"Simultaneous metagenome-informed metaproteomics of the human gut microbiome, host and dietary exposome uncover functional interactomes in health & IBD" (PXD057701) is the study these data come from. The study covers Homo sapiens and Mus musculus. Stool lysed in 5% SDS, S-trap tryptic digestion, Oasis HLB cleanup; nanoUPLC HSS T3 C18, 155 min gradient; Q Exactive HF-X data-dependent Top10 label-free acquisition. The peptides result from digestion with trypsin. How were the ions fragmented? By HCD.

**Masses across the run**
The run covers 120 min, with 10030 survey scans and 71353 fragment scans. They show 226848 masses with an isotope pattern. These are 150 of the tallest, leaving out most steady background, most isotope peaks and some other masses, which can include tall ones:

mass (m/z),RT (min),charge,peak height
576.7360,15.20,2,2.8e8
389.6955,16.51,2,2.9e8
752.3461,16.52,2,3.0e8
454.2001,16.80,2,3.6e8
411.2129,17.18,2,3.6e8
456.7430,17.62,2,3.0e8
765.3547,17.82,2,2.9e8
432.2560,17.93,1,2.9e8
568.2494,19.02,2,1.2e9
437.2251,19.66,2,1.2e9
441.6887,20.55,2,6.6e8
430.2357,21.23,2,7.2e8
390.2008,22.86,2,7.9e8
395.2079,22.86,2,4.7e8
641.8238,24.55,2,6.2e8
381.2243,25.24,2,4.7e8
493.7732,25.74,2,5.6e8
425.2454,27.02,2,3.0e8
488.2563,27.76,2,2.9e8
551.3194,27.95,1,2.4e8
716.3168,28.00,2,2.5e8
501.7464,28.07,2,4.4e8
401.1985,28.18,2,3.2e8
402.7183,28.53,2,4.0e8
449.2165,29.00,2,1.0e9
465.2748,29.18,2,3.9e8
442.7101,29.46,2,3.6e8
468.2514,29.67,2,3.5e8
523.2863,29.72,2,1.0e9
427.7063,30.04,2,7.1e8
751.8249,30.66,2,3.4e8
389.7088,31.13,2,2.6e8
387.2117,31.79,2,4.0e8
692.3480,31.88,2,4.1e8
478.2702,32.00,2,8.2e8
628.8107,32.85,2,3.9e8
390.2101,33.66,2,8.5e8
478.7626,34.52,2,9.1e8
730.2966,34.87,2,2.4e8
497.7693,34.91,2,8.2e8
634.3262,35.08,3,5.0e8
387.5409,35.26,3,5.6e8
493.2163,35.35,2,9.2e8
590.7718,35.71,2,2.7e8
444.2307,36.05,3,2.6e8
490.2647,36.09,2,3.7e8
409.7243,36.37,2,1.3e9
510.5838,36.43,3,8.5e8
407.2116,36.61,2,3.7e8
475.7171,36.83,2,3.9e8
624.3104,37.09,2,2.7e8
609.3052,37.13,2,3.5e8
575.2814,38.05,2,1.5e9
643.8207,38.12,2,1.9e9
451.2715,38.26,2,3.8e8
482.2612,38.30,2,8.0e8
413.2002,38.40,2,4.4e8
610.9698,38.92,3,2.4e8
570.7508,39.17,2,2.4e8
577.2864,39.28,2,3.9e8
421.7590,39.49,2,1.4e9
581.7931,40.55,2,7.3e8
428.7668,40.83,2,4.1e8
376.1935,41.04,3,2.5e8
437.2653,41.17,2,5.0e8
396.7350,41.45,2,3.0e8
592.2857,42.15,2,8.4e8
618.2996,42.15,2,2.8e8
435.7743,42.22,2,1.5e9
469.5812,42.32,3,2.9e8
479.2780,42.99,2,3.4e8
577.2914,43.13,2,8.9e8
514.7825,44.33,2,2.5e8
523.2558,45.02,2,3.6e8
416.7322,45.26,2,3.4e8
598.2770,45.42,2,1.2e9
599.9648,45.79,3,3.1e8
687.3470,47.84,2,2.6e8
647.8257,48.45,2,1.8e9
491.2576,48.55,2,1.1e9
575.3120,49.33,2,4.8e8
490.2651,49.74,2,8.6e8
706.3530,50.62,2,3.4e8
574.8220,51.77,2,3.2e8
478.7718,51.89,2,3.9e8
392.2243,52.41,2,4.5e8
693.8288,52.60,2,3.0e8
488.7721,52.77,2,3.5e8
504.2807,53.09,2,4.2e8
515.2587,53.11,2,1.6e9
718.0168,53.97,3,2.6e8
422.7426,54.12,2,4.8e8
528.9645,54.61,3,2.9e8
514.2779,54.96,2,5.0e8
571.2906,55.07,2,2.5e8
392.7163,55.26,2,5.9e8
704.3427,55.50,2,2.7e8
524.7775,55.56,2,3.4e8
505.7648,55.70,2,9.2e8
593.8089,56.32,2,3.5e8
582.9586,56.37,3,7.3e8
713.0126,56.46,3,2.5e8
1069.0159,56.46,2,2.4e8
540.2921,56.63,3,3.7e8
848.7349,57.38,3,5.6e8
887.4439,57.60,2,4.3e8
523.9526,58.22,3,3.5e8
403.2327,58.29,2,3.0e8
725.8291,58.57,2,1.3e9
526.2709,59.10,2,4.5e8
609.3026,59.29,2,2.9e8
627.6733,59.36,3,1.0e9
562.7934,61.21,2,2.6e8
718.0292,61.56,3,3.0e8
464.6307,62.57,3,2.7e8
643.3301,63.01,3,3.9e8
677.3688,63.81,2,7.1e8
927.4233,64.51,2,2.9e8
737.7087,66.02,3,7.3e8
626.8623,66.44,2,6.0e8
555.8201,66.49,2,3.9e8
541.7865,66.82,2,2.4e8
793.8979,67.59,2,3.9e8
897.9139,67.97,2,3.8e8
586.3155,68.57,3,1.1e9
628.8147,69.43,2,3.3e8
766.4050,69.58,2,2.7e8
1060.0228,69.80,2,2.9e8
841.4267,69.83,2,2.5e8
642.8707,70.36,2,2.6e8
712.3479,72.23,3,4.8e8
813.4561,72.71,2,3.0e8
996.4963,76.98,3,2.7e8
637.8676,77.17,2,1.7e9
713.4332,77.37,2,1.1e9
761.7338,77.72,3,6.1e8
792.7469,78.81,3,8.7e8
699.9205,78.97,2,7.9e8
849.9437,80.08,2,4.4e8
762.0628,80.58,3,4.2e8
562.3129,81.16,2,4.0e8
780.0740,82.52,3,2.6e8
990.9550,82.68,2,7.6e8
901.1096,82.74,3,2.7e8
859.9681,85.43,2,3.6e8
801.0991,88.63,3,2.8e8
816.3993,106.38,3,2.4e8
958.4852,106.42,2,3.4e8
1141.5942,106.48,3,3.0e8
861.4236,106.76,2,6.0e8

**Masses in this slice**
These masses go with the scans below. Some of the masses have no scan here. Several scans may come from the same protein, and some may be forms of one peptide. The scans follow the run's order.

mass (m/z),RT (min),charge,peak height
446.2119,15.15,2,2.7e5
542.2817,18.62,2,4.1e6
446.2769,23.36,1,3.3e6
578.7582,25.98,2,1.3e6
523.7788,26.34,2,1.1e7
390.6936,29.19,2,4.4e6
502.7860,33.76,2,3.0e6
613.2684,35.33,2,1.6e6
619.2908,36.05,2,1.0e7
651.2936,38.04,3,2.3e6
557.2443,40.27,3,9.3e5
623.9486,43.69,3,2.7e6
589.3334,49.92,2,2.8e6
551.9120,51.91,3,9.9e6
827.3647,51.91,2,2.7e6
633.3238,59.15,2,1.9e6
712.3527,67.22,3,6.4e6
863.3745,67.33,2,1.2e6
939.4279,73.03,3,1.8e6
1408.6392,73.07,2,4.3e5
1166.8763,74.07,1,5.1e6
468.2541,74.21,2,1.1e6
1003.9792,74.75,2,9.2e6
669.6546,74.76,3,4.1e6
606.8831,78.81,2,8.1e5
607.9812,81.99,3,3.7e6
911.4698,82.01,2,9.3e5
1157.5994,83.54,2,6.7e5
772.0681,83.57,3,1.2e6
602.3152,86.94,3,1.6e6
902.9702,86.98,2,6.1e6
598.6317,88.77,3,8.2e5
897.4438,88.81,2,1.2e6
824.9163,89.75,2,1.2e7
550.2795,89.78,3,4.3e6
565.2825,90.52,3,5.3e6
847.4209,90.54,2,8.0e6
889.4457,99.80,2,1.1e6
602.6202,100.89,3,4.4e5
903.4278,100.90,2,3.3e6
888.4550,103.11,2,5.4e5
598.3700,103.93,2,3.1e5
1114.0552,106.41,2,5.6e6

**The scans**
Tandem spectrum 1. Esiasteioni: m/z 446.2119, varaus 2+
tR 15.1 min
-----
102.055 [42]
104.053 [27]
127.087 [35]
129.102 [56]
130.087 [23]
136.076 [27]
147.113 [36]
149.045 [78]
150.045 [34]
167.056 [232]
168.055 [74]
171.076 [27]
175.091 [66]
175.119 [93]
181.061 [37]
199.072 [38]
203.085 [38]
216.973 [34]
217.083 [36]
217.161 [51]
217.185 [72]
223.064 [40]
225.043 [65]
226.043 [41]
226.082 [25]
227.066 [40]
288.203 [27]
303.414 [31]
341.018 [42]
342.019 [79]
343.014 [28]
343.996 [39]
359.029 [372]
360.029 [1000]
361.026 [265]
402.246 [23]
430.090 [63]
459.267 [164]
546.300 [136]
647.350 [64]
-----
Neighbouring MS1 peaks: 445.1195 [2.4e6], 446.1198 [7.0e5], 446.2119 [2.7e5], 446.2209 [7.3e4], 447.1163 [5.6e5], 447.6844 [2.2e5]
Possible identities:
#1 EDTSGNLR, 0.99
Protein: Annexin A13 (Anxa13, Q99JG3, Mus musculus)
Annotation:
102.06	a1
175.12	y1
217.08	a2
227.07	b2-H2O
288.20	y2
402.25	y3
459.27	y4
546.30	y5
647.35	y6

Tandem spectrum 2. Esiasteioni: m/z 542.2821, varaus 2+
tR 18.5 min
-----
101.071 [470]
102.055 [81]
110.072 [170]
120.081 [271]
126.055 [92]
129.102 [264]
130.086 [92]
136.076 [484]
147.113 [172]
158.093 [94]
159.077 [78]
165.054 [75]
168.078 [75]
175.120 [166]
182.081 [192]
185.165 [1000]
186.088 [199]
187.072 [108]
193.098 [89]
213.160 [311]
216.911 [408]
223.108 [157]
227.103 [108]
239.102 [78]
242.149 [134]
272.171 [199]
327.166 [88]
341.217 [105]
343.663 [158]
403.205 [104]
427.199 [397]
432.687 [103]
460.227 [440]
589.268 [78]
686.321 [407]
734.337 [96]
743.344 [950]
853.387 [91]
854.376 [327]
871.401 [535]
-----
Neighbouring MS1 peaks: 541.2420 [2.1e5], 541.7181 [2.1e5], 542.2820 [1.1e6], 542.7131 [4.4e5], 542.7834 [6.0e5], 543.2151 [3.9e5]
Possible identities:
#1 VIQGPEGGGNR, 0.99
Protein: Unconventional myosin-Ia (Myo1a, O88329, Mus musculus)
Annotation:
101.07	immonium Q
102.06	immonium E
158.09	y1-NH3
159.08	EG-CO internal
175.12	y1
185.17	a2
186.09	QG internal
187.07	EG internal
213.16	b2
227.10	PE internal
242.15	IQ internal
341.22	b3
343.66	y7^2
403.21	y4
427.20	y9-H2O^2
460.23	y5
589.27	y6
686.32	y7
743.34	y8
853.39	y9-H2O
854.38	y9-NH3
871.40	y9

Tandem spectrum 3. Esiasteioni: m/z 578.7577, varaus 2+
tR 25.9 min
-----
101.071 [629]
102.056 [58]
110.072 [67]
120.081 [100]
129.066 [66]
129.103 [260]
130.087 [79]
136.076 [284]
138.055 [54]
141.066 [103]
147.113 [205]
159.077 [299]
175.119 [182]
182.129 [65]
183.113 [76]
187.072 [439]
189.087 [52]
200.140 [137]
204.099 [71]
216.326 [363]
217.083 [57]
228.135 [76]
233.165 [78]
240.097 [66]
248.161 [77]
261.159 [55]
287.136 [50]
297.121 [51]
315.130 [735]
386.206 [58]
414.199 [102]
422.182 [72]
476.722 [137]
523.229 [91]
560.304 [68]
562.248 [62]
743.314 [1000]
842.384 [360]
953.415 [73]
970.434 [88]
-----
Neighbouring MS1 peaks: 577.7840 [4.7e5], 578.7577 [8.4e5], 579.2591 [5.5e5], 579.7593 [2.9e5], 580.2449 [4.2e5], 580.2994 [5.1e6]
Possible identities:
#1 GEQVYGTCSGR, 0.99
Protein: Alpha-defensin 20 (Defa20, Q45VN2, Mus musculus)
Annotation:
101.07	immonium Q
102.06	immonium E
136.08	immonium Y
159.08	a2
175.12	y1
187.07	b2
200.14	QV-CO internal
228.14	QV internal
287.14	a3
297.12	b3-H2O
315.13	b3
386.21	a4
414.20	b4
422.18	y4
476.72	y9-H2O^2
523.23	y5
743.31	y7
842.38	y8
953.42	y9-NH3
970.43	y9

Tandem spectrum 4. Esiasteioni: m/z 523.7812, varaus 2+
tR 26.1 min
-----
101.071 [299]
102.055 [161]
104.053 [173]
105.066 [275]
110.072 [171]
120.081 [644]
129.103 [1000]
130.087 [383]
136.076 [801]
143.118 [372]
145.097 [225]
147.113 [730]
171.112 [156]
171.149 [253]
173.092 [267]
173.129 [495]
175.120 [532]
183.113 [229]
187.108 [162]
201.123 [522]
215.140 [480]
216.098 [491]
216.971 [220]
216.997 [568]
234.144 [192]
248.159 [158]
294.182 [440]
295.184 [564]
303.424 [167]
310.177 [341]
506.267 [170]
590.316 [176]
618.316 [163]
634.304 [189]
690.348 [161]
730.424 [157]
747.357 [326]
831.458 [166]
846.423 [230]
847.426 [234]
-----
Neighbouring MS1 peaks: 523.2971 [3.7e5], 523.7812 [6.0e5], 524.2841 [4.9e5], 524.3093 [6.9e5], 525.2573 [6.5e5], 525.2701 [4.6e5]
Possible identities: unknown

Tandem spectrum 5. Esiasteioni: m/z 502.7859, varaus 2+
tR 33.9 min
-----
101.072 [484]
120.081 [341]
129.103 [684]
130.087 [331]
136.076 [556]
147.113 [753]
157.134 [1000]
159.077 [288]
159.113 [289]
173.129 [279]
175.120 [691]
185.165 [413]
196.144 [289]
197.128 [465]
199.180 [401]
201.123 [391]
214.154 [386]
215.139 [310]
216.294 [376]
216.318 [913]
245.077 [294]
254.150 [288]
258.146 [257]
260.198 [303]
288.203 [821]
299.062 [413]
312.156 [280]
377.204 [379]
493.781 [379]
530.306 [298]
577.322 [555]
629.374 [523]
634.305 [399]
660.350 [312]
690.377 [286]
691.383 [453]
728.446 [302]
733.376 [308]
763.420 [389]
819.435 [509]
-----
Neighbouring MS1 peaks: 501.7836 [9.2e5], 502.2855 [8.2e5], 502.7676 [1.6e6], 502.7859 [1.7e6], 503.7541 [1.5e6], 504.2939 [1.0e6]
Possible identities:
#1 QLSVTVTEK, 0.99
Protein: Unconventional myosin-Ia (Myo1a, O88329, Mus musculus)
Annotation:
101.07	a1
129.10	y1-H2O
130.09	y1-NH3
147.11	y1
214.15	a2
258.15	y2-H2O
312.16	b3-NH3
377.20	y3
493.78	precursor-H2O^2
577.32	y5
763.42	y7

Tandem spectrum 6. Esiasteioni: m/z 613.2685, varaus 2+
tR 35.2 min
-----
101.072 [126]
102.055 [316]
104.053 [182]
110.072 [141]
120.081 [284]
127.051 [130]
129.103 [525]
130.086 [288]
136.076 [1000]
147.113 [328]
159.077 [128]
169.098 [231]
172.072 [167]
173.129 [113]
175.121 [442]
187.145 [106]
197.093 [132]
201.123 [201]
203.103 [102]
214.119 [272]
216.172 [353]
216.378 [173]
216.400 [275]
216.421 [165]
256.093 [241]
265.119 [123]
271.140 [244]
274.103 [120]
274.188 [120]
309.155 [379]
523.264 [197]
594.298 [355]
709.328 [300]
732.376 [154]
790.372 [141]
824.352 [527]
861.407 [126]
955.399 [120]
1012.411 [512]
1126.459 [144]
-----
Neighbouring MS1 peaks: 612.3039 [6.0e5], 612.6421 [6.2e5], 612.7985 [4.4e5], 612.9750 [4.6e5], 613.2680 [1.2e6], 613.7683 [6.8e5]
Possible identities:
#1 VNGMDDASNFR, 0.99
Protein: Unconventional myosin-Ia (Myo1a, O88329, Mus musculus)
Annotation:
104.05	immonium M
120.08	immonium F
175.12	y1
197.09	b2-NH3
214.12	b2
256.09	DAS-H2O internal
271.14	b3
274.10	DAS internal
523.26	y4
594.30	y5
709.33	y6
824.35	y7
955.40	y8
1012.41	y9
1126.46	y10

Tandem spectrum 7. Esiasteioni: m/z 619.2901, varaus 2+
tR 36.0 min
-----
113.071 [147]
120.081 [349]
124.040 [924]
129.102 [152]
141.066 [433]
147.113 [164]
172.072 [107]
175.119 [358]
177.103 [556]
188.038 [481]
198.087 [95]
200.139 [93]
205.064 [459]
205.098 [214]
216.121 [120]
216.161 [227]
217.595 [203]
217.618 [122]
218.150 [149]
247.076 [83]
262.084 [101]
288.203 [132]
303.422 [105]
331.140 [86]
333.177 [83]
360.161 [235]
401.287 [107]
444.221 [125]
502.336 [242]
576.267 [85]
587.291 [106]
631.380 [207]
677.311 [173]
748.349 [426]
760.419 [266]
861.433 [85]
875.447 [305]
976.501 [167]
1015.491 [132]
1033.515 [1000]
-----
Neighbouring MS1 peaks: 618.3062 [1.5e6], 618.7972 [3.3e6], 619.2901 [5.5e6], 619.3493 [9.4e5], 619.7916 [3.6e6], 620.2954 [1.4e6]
Possible identities:
#1 GM(+15.99)GTDEETLIR, 0.99
Protein: Annexin A13 (Anxa13, Q99JG3, Mus musculus)
Annotation:
141.07	b2-CH4SO
175.12	y1
198.09	b3-CH4SO
205.06	b2
262.08	b3
288.20	y2
401.29	y3
502.34	y4
587.29	precursor-CH4SO^2
631.38	y5
760.42	y6
875.45	y7
976.50	y8
1033.52	y9

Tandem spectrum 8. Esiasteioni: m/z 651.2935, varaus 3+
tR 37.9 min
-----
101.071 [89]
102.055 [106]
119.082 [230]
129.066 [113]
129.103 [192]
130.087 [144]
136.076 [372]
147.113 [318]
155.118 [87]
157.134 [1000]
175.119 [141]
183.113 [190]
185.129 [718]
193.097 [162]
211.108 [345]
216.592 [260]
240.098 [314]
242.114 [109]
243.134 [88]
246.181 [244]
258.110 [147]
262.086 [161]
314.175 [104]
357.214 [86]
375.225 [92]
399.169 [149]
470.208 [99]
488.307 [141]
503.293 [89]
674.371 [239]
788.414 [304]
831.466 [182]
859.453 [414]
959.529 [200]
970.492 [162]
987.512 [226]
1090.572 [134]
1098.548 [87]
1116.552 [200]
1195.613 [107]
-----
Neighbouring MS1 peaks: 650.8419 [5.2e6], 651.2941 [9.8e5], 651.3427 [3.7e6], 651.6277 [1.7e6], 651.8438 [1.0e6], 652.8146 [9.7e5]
Possible identities:
#1 TC(+57.02)AYTC(+57.02)PDINHVTANSK, 0.90
Protein: Lymphocyte antigen 6 family member M (Ly6m, Q9CQ11, Mus musculus)
Annotation:
129.10	y1-H2O
130.09	y1-NH3
136.08	immonium Y
147.11	y1
262.09	b2
1098.55	y10
1195.61	y11
Likely co-fragmented peptide: ALEQANGELEVK, charge 2, m/z 650.84; its peaks: b2 185.13, y2 246.18, y3 375.23, y4 488.31, y6 674.37, y7 788.41, y8 859.45, y9 987.51, y10 1116.55

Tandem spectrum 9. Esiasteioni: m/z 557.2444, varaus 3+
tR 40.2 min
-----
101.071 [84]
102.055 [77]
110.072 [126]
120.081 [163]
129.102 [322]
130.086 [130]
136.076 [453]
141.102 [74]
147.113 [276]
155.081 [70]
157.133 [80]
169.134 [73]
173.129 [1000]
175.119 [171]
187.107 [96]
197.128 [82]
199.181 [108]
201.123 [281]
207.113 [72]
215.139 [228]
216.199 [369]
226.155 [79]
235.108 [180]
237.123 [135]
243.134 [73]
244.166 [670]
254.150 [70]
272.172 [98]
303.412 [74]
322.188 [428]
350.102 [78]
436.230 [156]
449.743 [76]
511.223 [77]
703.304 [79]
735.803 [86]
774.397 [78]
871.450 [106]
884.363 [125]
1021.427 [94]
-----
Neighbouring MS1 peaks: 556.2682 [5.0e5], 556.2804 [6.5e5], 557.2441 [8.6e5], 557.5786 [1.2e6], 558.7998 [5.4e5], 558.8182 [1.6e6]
Possible identities:
#1 SLSDM(+15.99)VHSDTSGDFR, 0.90
Protein: Annexin A13 (Anxa13, Q99JG3, Mus musculus)
Annotation:
110.07	immonium H
120.08	immonium F
173.13	a2
175.12	y1
201.12	b2
322.19	y2
350.10	SDM(+15.99) internal
511.22	y9^2
884.36	y8
1021.43	y9

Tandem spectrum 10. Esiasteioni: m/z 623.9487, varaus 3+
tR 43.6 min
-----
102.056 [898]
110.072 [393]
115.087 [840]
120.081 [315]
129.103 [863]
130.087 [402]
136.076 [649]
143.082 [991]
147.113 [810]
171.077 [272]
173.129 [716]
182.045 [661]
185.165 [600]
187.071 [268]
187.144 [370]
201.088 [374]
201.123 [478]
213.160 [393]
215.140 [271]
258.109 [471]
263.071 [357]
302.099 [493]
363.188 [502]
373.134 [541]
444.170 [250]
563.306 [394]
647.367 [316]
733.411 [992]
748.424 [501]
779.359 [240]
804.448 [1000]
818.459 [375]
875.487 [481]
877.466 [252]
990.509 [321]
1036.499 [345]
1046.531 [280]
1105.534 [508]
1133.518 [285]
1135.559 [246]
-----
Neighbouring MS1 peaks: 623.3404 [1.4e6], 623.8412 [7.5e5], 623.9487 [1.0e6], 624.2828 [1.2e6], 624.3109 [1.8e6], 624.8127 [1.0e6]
Possible identities:
#1 DM(+15.99)EETIEEETSGDLKK, 0.90
Protein: Annexin A13 (Anxa13, Q99JG3, Mus musculus)
Annotation:
102.06	immonium E
129.10	y1-H2O
130.09	y1-NH3
147.11	y1
263.07	b2
647.37	y6
748.42	y7
877.47	y8
1135.56	y10

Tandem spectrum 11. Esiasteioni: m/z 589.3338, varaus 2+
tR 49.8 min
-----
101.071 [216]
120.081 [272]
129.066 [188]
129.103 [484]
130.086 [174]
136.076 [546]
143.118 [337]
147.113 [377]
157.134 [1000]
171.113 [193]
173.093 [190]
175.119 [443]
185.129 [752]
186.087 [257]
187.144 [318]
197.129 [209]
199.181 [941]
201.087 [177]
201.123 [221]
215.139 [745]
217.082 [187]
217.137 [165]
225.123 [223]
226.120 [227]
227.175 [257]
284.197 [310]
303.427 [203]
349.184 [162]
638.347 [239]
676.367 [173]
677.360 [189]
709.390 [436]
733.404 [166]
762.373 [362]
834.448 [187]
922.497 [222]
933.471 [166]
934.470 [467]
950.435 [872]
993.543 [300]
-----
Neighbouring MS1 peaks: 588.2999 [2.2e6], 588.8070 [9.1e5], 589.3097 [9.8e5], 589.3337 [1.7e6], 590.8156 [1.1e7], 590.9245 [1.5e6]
Possible identities:
#1 ALANVAYQSLK, 0.99
Protein: Unconventional myosin-Ia (Myo1a, O88329, Mus musculus)
Annotation:
101.07	immonium Q
129.10	y1-H2O
130.09	y1-NH3
136.08	immonium Y
147.11	y1
157.13	a2
185.13	b2
638.35	y5
709.39	y6
922.50	y8
993.54	y9

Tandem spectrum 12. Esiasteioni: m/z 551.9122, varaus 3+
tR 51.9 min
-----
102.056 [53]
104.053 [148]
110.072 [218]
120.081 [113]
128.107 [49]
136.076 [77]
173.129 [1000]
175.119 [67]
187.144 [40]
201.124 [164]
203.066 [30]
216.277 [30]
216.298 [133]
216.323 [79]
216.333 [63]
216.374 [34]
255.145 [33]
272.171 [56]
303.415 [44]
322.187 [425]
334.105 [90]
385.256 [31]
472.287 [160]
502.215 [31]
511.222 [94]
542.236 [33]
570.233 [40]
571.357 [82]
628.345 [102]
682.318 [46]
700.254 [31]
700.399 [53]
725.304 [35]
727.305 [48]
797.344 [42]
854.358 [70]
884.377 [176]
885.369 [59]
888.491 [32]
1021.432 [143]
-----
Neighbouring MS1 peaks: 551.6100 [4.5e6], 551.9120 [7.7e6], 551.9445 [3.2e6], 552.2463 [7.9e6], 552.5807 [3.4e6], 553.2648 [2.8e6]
Against scan 9, the neutral mass is about 16.00 Da lighter. The peaks in common include that scan's b2, y1, y2, y8, y9 and y9^2.
Possible identities:
#1 SLSDMVHSDTSGDFR, 0.99
Protein: Annexin A13 (Anxa13, Q99JG3, Mus musculus)
Annotation:
104.05	immonium M
110.07	immonium H
120.08	immonium F
173.13	a2
175.12	y1
201.12	b2
203.07	SD internal
322.19	y2
334.11	SDM internal
502.22	y9-H2O^2
511.22	y9^2
682.32	y6
727.31	y13^2
797.34	y7
884.38	y8
1021.43	y9

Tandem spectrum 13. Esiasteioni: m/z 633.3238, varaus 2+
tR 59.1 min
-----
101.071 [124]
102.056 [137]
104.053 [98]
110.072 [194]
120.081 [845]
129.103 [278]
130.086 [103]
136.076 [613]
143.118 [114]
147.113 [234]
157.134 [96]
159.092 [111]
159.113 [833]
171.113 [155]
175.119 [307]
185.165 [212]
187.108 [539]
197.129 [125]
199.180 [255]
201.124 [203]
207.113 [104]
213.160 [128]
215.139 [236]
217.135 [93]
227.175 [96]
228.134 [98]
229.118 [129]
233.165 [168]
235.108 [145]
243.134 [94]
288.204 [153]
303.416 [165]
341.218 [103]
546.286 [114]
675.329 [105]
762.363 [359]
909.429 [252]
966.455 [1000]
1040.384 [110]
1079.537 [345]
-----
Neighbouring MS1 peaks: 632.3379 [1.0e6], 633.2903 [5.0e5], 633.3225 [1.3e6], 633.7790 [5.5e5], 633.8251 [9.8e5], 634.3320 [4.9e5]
Possible identities:
#1 SVIGFSEEEIR, 0.99
Protein: Unconventional myosin-Ia (Myo1a, O88329, Mus musculus)
Annotation:
102.06	immonium E
120.08	immonium F
143.12	IG-CO internal
159.11	a2
171.11	IG internal
175.12	y1
185.17	VI-CO internal
187.11	b2
207.11	FS-CO internal
213.16	VI internal
215.14	EI-CO internal
235.11	FS internal
243.13	EI internal
288.20	y2
546.29	y4
675.33	y5
762.36	y6
909.43	y7
966.46	y8
1079.54	y9

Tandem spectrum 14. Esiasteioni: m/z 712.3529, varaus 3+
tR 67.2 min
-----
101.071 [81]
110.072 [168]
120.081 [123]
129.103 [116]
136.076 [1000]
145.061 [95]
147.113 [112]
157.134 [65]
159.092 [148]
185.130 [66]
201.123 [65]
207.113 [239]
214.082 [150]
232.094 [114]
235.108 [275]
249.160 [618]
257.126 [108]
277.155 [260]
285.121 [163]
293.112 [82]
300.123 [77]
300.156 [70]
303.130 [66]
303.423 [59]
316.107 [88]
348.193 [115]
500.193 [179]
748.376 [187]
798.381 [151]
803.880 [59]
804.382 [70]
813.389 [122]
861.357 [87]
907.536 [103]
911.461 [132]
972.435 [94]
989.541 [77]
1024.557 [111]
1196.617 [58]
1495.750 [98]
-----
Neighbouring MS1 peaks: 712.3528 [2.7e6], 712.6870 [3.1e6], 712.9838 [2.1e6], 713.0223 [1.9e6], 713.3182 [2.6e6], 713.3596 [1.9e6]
Possible identities:
#1 LYAYEPSDTALLYDNMKK, 0.90
Protein: Anterior gradient protein 2 homolog (Agr2, O88312, Mus musculus)
Annotation:
129.10	y1-H2O
136.08	immonium Y
147.11	y1
157.13	AL-CO internal
185.13	AL internal
207.11	YA-CO internal
235.11	YA internal
249.16	a2
277.16	b2
293.11	YE internal
348.19	b3
748.38	y13^2
798.38	y6
804.38	y14-NH3^2
911.46	y7
1024.56	y8
1495.75	y13

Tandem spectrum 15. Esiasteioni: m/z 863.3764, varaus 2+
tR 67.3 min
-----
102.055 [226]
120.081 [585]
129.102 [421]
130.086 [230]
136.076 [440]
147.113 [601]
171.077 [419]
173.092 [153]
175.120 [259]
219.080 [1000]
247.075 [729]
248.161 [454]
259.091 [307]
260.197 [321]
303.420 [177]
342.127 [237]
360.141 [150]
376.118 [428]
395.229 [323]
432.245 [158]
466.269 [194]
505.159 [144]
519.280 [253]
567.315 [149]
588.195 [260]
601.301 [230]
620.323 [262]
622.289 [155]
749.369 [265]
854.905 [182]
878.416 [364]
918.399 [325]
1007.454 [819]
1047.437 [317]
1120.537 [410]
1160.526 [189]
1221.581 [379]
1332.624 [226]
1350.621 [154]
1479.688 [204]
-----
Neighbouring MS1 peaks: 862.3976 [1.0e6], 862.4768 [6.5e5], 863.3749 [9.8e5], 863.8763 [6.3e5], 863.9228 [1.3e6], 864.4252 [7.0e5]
Possible identities:
#1 DMEETIEEETSGDLK, 0.99
Protein: Annexin A13 (Anxa13, Q99JG3, Mus musculus)
Annotation:
102.06	immonium E
129.10	y1-H2O
130.09	y1-NH3
147.11	y1
219.08	a2
247.08	b2
259.09	EE internal
260.20	y2
342.13	EET-H2O internal
360.14	EET internal
376.12	b3
432.25	y4
505.16	b4
519.28	y5
588.20	b5-H2O
620.32	y6
749.37	y7
878.42	y8
1007.45	y9
1120.54	y10
1221.58	y11
1332.62	y12-H2O
1350.62	y12
1479.69	y13

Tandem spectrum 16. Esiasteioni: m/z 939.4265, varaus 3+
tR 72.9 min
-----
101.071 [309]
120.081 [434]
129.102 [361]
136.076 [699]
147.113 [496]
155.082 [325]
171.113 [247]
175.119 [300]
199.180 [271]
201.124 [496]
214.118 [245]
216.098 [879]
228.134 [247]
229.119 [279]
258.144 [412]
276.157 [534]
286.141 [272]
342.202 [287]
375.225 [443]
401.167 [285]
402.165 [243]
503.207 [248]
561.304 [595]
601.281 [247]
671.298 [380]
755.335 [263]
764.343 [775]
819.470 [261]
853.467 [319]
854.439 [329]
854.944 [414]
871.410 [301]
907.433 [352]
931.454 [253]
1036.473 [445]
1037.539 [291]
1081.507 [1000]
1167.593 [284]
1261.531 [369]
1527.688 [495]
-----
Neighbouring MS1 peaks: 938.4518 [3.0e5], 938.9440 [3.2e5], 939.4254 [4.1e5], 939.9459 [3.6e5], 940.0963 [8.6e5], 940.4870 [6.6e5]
Possible identities:
#1 NTADTSVTVDGLDPGSSYEC(+57.02)SVWVEK, 0.90
Protein: Receptor-type tyrosine-protein phosphatase H (Ptprh, E9Q0N2, Mus musculus)
Annotation:
129.10	y1-H2O
136.08	immonium Y
147.11	y1
155.08	PG internal
171.11	GL internal
201.12	VT internal
216.10	b2
229.12	LD internal
258.14	y2-H2O
276.16	y2
286.14	DGL internal
375.23	y3
401.17	DGLD internal
402.17	b4
503.21	b5
561.30	y4
671.30	b7-H2O
755.34	y13-H2O^2
764.34	y13^2
871.41	b9-H2O
907.43	y7
1036.47	y8
1527.69	y13

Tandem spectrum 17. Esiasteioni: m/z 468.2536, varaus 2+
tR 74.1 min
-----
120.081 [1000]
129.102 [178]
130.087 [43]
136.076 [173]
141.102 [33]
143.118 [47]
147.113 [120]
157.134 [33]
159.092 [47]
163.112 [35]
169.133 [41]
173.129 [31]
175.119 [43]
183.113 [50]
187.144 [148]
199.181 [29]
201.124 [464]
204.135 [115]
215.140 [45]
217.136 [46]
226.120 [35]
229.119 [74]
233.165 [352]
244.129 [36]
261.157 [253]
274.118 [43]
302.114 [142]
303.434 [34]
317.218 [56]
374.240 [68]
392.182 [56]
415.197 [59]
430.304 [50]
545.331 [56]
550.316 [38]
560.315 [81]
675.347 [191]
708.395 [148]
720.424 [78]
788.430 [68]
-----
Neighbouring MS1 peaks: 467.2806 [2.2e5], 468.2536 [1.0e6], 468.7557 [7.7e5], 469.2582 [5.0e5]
Possible identities:
#1 FLDLWNK, 0.85
Protein: DCN1-like protein 1 (Dcun1d1, Q9QZ73, Mus musculus)
Annotation:
120.08	immonium F
129.10	y1-H2O
130.09	y1-NH3
147.11	y1
159.09	immonium W
201.12	LD-CO internal
229.12	LD internal
233.17	a2
244.13	y2-NH3
261.16	b2
415.20	DLW internal
560.32	y4
675.35	b5
788.43	y6

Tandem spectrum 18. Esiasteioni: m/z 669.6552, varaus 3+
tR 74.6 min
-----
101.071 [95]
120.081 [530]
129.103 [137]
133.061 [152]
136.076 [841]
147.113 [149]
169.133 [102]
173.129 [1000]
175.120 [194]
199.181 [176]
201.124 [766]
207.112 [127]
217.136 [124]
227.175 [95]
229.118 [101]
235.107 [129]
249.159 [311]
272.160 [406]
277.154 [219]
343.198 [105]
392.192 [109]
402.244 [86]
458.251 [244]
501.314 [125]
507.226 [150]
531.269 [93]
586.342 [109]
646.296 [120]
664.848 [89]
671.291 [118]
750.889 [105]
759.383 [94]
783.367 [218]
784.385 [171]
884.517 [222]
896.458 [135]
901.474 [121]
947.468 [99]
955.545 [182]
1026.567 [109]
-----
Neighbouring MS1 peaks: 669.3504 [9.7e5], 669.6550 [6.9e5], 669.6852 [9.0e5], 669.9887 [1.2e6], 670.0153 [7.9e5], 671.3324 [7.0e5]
Compared with scan 14, the neutral mass is about 128.09 Da lighter. Recurring here: scan 14's b2 and y1. Shifted by that mass: that scan's y7 to 783.37 (y6 here), y8 to 896.46 (y7 here).
Possible identities:
#1 LYAYEPSDTALLYDNMK, 0.90
Protein: Anterior gradient protein 2 homolog (Agr2, O88312, Mus musculus)
Annotation:
129.10	y1-H2O
136.08	immonium Y
147.11	y1
249.16	a2
277.15	b2
392.19	y3
507.23	y4
783.37	y6
896.46	y7

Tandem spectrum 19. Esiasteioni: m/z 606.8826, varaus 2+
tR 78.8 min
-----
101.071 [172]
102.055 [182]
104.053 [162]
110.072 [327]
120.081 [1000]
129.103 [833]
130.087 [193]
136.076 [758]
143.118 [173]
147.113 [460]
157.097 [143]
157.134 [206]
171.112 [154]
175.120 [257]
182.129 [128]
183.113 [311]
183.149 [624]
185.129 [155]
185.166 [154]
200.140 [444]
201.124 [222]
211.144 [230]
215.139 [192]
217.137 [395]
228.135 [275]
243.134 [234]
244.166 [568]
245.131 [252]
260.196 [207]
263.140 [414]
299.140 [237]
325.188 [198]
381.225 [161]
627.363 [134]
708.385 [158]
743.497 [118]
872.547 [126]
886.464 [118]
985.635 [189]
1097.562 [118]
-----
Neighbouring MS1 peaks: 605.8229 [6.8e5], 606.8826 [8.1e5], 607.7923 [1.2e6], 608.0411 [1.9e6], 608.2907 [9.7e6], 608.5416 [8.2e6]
Possible identities:
#1 QVLEVTALVLK, 0.99
Protein: Unconventional myosin-Ia (Myo1a, O88329, Mus musculus)
Annotation:
101.07	a1
102.06	immonium E
129.10	y1-H2O
130.09	y1-NH3
147.11	y1
200.14	a2
228.14	b2
260.20	y2
743.50	y7
872.55	y8
985.64	y9

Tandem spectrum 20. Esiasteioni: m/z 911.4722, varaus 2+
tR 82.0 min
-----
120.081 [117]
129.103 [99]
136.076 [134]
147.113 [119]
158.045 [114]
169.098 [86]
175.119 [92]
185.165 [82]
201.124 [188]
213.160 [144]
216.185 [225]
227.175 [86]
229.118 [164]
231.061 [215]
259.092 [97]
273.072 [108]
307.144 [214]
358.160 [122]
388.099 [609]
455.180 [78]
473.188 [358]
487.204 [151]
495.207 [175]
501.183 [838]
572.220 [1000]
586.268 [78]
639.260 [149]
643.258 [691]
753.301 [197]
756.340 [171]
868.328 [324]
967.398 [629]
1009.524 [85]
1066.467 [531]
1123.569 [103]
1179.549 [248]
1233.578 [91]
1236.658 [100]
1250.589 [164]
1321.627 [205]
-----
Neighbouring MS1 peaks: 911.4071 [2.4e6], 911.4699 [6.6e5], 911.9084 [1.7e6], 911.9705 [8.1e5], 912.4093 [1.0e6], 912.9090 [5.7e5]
Possible identities:
#1 DLEEVLNSELSGNFKK, 0.90
Protein: Annexin A13 (Anxa13, Q99JG3, Mus musculus)
Annotation:
120.08	immonium F
129.10	y1-H2O
147.11	y1
201.12	a2
229.12	b2
358.16	b3
487.20	b4
586.27	b5
1009.52	y9
1123.57	y10
1236.66	y11

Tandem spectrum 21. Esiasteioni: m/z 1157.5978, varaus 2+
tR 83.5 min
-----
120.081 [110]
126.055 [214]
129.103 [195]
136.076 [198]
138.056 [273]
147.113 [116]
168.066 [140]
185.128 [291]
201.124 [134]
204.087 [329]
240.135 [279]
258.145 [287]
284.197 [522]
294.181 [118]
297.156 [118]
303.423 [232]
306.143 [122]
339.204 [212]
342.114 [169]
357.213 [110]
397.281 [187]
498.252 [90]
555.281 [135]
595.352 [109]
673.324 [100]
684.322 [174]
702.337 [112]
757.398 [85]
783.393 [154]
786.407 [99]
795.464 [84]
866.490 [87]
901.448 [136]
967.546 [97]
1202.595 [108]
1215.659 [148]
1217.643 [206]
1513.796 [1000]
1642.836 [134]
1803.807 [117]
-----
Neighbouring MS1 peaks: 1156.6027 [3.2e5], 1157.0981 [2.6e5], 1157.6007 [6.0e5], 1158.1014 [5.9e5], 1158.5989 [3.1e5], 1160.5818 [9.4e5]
Possible identities:
#1 GVTVSDLEPAQSYTATVTTVFK, 0.99
Protein: Receptor-type tyrosine-protein phosphatase H (Ptprh, E9Q0N2, Mus musculus)
Annotation:
120.08	immonium F
129.10	a2
136.08	immonium Y
147.11	y1
201.12	VT internal
240.14	b3-H2O
258.15	b3
294.18	y2
297.16	PAQ internal
339.20	b4-H2O
357.21	b4
595.35	y5
757.40	y14^2
783.39	b8-H2O
795.46	y7
866.49	y8
967.55	y9
1217.64	y11
1513.80	y14
1642.84	y15

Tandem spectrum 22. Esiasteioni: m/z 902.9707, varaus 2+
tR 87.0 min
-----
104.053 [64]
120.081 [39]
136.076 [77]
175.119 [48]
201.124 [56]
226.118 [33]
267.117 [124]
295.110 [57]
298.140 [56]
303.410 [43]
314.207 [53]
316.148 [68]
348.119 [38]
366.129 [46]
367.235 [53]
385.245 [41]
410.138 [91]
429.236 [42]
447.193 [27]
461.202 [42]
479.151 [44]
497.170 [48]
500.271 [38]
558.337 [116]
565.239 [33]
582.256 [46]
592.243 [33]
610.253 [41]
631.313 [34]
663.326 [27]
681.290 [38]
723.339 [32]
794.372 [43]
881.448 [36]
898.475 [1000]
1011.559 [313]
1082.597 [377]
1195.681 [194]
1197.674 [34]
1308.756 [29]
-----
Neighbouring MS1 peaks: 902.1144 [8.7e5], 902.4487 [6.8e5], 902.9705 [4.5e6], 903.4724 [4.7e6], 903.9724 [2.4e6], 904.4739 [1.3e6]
Possible identities:
#1 MYDSLLALPQDLQAAR, 0.99
Protein: Claudin-3 (Cldn3, Q9Z0G9, Mus musculus)
Annotation:
104.05	immonium M
136.08	immonium Y
175.12	y1
201.12	SL internal
226.12	PQ internal
267.12	a2
295.11	b2
298.14	DSL-H2O internal
314.21	SLL internal
316.15	DSL internal
348.12	YDS-H2O internal
366.13	YDS internal
385.25	SLLA internal
410.14	b3
429.24	DSLL internal
497.17	b4
558.34	y5
582.26	a5
592.24	b5-H2O
610.25	b5
723.34	b6
794.37	b7
881.45	y8-NH3
898.48	y8
1011.56	y9
1082.60	y10
1195.68	y11
1308.76	y12

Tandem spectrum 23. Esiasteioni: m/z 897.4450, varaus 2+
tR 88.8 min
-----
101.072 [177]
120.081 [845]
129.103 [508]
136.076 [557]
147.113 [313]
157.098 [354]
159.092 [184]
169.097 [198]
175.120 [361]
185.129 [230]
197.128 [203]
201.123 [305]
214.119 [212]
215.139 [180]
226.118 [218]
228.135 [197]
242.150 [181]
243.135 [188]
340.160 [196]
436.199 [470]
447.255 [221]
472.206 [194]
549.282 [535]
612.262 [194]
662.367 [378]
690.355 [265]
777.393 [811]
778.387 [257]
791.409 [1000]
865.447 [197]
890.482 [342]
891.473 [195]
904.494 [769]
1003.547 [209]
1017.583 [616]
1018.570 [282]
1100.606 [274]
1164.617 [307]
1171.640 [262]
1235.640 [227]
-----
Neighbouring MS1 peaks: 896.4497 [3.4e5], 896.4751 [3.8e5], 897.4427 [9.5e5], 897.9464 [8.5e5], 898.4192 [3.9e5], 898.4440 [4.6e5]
Possible identities:
#1 GVGTDEAM(+15.99)LIEILC(+57.02)TR, 0.99
Protein: Annexin A13 (Anxa13, Q99JG3, Mus musculus)
Annotation:
129.10	a2
157.10	b2
175.12	y1
214.12	b3
215.14	IE-CO internal
243.14	IE internal
436.20	y3
549.28	y4
612.26	b7-H2O
662.37	y5
791.41	y6
865.45	precursor-CH4SO^2
904.49	y7
1017.58	y8
1164.62	y9
1235.64	y10

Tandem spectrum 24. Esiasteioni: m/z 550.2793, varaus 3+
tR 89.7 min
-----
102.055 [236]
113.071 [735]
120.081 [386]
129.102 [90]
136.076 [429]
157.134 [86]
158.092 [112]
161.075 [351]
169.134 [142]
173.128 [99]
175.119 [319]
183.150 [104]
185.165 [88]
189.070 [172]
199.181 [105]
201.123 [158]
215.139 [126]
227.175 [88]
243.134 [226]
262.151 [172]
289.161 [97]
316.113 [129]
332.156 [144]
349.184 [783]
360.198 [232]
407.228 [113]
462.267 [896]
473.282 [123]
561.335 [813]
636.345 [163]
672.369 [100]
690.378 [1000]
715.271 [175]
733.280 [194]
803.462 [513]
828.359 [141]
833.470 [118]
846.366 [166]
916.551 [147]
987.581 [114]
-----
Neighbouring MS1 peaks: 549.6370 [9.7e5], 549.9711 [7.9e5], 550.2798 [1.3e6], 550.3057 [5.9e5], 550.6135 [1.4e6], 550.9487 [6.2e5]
Possible identities:
#1 GMGTDEAAIIEVLSSR, 0.99
Protein: Annexin A13 (Anxa13, Q99JG3, Mus musculus)
Annotation:
102.06	immonium E
158.09	y1-NH3
161.08	a2
173.13	LS-CO internal
175.12	y1
189.07	b2
199.18	II-CO internal
201.12	LS internal
215.14	IE-CO internal
227.18	II internal
243.13	IE internal
262.15	y2
316.11	DEA internal
332.16	y3-NH3
349.18	y3
462.27	y4
561.34	y5
672.37	y6-H2O
690.38	y6
715.27	b8-H2O
733.28	b8
803.46	y7
828.36	b9-H2O
846.37	b9
916.55	y8
987.58	y9

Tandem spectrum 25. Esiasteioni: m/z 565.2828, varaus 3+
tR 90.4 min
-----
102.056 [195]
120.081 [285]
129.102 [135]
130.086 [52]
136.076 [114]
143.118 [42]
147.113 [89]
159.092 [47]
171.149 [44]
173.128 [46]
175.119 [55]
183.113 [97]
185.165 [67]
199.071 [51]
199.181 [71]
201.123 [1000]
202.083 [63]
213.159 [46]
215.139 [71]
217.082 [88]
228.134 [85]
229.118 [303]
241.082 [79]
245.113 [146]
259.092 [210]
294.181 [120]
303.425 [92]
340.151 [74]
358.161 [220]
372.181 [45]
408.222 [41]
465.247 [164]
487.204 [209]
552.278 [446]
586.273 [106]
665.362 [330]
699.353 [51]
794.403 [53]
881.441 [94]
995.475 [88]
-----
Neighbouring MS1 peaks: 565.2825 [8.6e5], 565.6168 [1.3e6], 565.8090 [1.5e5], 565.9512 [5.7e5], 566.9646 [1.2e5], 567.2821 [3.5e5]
Relative to scan 20, this peptide measures about 128.10 Da lighter. Shared peaks include that scan's b2, b3, b4, b5 and y1. Shifted by that mass: that scan's y9 to 881.44 (y8 here), y10 to 995.48 (y9 here).
Possible identities:
#1 DLEEVLNSELSGNFK, 0.99
Protein: Annexin A13 (Anxa13, Q99JG3, Mus musculus)
Annotation:
102.06	immonium E
120.08	immonium F
129.10	y1-H2O
130.09	y1-NH3
147.11	y1
185.17	VL-CO internal
199.07	SE-H2O internal
201.12	a2
202.08	NS internal
213.16	VL internal
217.08	SE internal
228.13	LN internal
229.12	b2
241.08	EE-H2O internal
259.09	EE internal
294.18	y2
340.15	b3-H2O
358.16	b3
408.22	y3
465.25	y4
487.20	b4
552.28	y5
586.27	b5
665.36	y6
699.35	b6
794.40	y7
881.44	y8
995.48	y9

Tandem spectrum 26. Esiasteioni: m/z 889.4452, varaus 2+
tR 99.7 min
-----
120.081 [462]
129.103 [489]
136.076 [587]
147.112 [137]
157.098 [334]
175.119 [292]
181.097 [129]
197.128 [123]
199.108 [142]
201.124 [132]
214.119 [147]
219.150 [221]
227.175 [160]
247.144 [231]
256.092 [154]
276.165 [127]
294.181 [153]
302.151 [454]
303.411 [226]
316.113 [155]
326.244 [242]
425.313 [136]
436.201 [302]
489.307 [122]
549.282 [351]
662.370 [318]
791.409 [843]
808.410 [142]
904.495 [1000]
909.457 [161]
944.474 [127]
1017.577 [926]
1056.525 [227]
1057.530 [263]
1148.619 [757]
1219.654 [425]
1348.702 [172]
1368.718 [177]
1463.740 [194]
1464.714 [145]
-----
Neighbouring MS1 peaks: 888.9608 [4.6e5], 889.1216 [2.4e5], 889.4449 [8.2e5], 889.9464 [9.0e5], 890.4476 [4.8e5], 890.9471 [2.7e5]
Compared with scan 23, this peptide measures about 16.00 Da lighter. Recurring here: that scan's b3, y1, y3, y4, y5, y6, y7 and y8. Moved by the same mass: that scan's y9 to 1148.62, y10 to 1219.65.
Possible identities:
#1 GVGTDEAMLIEILC(+57.02)TR, 0.99
Protein: Annexin A13 (Anxa13, Q99JG3, Mus musculus)
Annotation:
129.10	a2
157.10	b2
175.12	y1
214.12	b3
227.18	LI internal
276.17	y2
316.11	DEA internal
436.20	y3
549.28	y4
662.37	y5
791.41	y6
904.50	y7
1017.58	y8
1148.62	y9
1219.65	y10
1348.70	y11

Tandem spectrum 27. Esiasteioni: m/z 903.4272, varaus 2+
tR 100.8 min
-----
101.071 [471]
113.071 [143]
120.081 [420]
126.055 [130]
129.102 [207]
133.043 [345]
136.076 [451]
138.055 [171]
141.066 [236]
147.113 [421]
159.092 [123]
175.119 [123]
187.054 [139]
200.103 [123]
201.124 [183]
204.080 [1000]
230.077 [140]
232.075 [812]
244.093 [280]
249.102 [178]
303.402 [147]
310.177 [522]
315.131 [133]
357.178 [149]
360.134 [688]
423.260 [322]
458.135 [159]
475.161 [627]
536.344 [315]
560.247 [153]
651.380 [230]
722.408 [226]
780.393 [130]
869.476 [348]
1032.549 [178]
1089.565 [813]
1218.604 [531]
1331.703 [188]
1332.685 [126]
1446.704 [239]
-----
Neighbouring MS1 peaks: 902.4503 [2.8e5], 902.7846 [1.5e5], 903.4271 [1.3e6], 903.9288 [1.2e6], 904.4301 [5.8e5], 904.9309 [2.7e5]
Possible identities:
#1 C(+57.02)AQDLEGYFADLLYK, 0.99
Protein: Annexin A13 (Anxa13, Q99JG3, Mus musculus)
Annotation:
101.07	immonium Q
120.08	immonium F
129.10	y1-H2O
133.04	a1
136.08	immonium Y
147.11	y1
200.10	AQ internal
204.08	a2
232.08	b2
244.09	QD internal
310.18	y2
315.13	AQD internal
357.18	QDL internal
360.13	b3
423.26	y3
458.14	b4-NH3
475.16	b4
536.34	y4
722.41	y6
869.48	y7
1032.55	y8
1089.57	y9
1218.60	y10
1446.70	y12

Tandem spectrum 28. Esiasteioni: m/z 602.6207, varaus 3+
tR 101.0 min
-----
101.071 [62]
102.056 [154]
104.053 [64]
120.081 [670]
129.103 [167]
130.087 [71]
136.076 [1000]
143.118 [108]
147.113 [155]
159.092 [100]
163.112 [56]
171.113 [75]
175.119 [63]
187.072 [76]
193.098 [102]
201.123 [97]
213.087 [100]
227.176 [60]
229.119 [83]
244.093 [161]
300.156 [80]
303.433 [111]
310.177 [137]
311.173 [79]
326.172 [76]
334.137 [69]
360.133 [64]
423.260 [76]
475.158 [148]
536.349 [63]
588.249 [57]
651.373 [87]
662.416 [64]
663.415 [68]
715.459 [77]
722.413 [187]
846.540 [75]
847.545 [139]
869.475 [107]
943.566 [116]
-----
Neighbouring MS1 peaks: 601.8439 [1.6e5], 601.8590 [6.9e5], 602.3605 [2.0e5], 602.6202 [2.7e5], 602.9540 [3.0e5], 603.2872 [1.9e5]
The same neutral mass as scan 27, in a different charge state and at about the same time. Recurring here: scan 27's b3, b4, y1, y2, y3, y4, y6 and y7.
Possible identities:
#1 C(+57.02)AQDLEGYFADLLYK, 0.99
Protein: Annexin A13 (Anxa13, Q99JG3, Mus musculus)
Annotation:
101.07	immonium Q
102.06	immonium E
120.08	immonium F
129.10	y1-H2O
130.09	y1-NH3
136.08	immonium Y
147.11	y1
187.07	EG internal
201.12	DL-CO internal
227.18	LL internal
229.12	DL internal
244.09	QD internal
300.16	LEG internal
310.18	y2
360.13	b3
423.26	y3
475.16	b4
536.35	y4
588.25	b5
651.37	y5
722.41	y6
869.48	y7

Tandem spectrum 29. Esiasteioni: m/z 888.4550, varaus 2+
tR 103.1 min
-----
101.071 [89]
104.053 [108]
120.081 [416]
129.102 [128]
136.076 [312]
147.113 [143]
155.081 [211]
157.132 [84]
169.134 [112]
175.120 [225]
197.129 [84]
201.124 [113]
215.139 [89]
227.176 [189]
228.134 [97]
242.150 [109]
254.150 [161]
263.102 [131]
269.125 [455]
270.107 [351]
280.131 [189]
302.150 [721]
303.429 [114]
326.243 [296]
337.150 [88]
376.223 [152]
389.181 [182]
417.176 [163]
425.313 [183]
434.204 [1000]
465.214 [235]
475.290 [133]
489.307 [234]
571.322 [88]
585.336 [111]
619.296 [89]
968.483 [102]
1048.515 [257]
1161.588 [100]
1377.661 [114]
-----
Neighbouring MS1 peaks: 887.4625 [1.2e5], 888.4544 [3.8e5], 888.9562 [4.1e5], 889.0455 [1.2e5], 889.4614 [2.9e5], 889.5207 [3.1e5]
Possible identities:
#1 VGPLGFLSTGDANLPGNF, 0.90
Protein: Bile salt-activated lipase (Cel, Q64285, Mus musculus)
Annotation:
120.08	immonium F
129.10	a2
254.15	b3
263.10	y2-NH3
269.13	PGN internal
280.13	y2
337.15	y3
417.18	y4-NH3
434.20	y4
571.32	b6

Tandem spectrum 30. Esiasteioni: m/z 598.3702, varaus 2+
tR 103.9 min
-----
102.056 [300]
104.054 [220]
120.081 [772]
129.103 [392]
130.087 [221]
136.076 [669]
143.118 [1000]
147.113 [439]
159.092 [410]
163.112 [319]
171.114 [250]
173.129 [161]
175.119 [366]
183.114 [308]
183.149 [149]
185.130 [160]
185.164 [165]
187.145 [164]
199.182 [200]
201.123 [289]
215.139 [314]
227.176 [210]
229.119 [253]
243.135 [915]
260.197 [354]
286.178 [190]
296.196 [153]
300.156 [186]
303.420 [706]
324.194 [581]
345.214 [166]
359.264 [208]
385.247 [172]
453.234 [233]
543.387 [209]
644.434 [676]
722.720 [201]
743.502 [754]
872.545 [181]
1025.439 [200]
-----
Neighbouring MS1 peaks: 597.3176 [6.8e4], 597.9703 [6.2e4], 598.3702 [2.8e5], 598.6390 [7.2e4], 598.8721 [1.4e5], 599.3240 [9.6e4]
Relative to scan 19, the neutral mass is about 17.02 Da lighter. Shared peaks include scan 19's y1, y2, y7 and y8.
Possible identities:
#1 (-17.03)-QVLEVTALVLK, 0.99
Protein: Unconventional myosin-Ia (Myo1a, O88329, Mus musculus)
Annotation:
102.06	immonium E
129.10	y1-H2O
130.09	y1-NH3
147.11	y1
183.11	a2
260.20	y2
286.18	TAL internal
296.20	a3
324.19	b3
359.26	y3
385.25	VTAL internal
453.23	b4
543.39	y5
644.43	y6
743.50	y7
872.55	y8

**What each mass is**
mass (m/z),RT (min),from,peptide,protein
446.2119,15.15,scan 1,EDTSGNLR,Anxa13
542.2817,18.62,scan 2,VIQGPEGGGNR,Myo1a
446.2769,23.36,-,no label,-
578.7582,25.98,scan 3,GEQVYGTCSGR,Defa20
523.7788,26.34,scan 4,no label,-
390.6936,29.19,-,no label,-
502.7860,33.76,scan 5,QLSVTVTEK,Myo1a
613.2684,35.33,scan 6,VNGMDDASNFR,Myo1a
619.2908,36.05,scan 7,GM(+15.99)GTDEETLIR,Anxa13
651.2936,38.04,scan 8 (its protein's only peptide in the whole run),TC(+57.02)AYTC(+57.02)PDINHVTANSK,Ly6m (rests on one peptide)
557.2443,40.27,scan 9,SLSDM(+15.99)VHSDTSGDFR,Anxa13
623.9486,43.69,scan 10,DM(+15.99)EETIEEETSGDLKK,Anxa13
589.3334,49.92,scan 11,ALANVAYQSLK,Myo1a
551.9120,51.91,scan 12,SLSDMVHSDTSGDFR,Anxa13
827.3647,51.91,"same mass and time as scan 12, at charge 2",SLSDMVHSDTSGDFR,Anxa13
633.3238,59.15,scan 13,SVIGFSEEEIR,Myo1a
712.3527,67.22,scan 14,LYAYEPSDTALLYDNMKK,Agr2
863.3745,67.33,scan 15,DMEETIEEETSGDLK,Anxa13
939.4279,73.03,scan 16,NTADTSVTVDGLDPGSSYEC(+57.02)SVWVEK,Ptprh
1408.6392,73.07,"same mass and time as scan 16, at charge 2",NTADTSVTVDGLDPGSSYEC(+57.02)SVWVEK,Ptprh
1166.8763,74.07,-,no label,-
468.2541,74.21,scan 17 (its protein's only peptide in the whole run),FLDLWNK,Dcun1d1 (rests on one peptide)
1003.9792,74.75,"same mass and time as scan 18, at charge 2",LYAYEPSDTALLYDNMK,Agr2
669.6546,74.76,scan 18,LYAYEPSDTALLYDNMK,Agr2
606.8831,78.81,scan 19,QVLEVTALVLK,Myo1a
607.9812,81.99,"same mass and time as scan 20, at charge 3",DLEEVLNSELSGNFKK,Anxa13
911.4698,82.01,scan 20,DLEEVLNSELSGNFKK,Anxa13
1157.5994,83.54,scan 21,GVTVSDLEPAQSYTATVTTVFK,Ptprh
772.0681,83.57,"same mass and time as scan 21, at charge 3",GVTVSDLEPAQSYTATVTTVFK,Ptprh
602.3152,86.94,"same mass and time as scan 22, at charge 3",MYDSLLALPQDLQAAR,Cldn3
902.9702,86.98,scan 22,MYDSLLALPQDLQAAR,Cldn3
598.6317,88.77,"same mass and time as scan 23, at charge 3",GVGTDEAM(+15.99)LIEILC(+57.02)TR,Anxa13
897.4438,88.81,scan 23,GVGTDEAM(+15.99)LIEILC(+57.02)TR,Anxa13
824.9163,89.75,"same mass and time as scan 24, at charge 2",GMGTDEAAIIEVLSSR,Anxa13
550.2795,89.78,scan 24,GMGTDEAAIIEVLSSR,Anxa13
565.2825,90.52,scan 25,DLEEVLNSELSGNFK,Anxa13
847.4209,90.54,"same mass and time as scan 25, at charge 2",DLEEVLNSELSGNFK,Anxa13
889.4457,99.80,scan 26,GVGTDEAMLIEILC(+57.02)TR,Anxa13
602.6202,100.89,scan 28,C(+57.02)AQDLEGYFADLLYK,Anxa13
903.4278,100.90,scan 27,C(+57.02)AQDLEGYFADLLYK,Anxa13
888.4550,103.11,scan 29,VGPLGFLSTGDANLPGNF,Cel
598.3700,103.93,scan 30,(-17.03)-QVLEVTALVLK,Myo1a
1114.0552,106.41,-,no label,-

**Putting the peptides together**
- Scans 1, 7, 9, 10, 12, 15, 20, 23, 24, 25, 26, 27 and 28: 10 peptides of Annexin A13 (Anxa13, Q99JG3, Mus musculus). These scans cover residues 30-45, 64-79, 102-117, 143-150, 220-235, 243-257, 261-271 and 295-309 of its 317 residues.
- Scans 2, 5, 6, 11, 13, 19 and 30: 6 peptides of Unconventional myosin-Ia (Myo1a, O88329, Mus musculus). These scans cover residues 79-89, 235-245, 252-273, 994-1002 and 1016-1026 of its 1043 residues.
- Scans 14 and 18: 2 peptides of Anterior gradient protein 2 homolog (Agr2, O88312, Mus musculus). These scans cover residues 149-166 of its 175 residues.
- Scans 16 and 21: 2 peptides of Receptor-type tyrosine-protein phosphatase H (Ptprh, E9Q0N2, Mus musculus). These scans cover residues 204-229 and 566-587 of its 971 residues.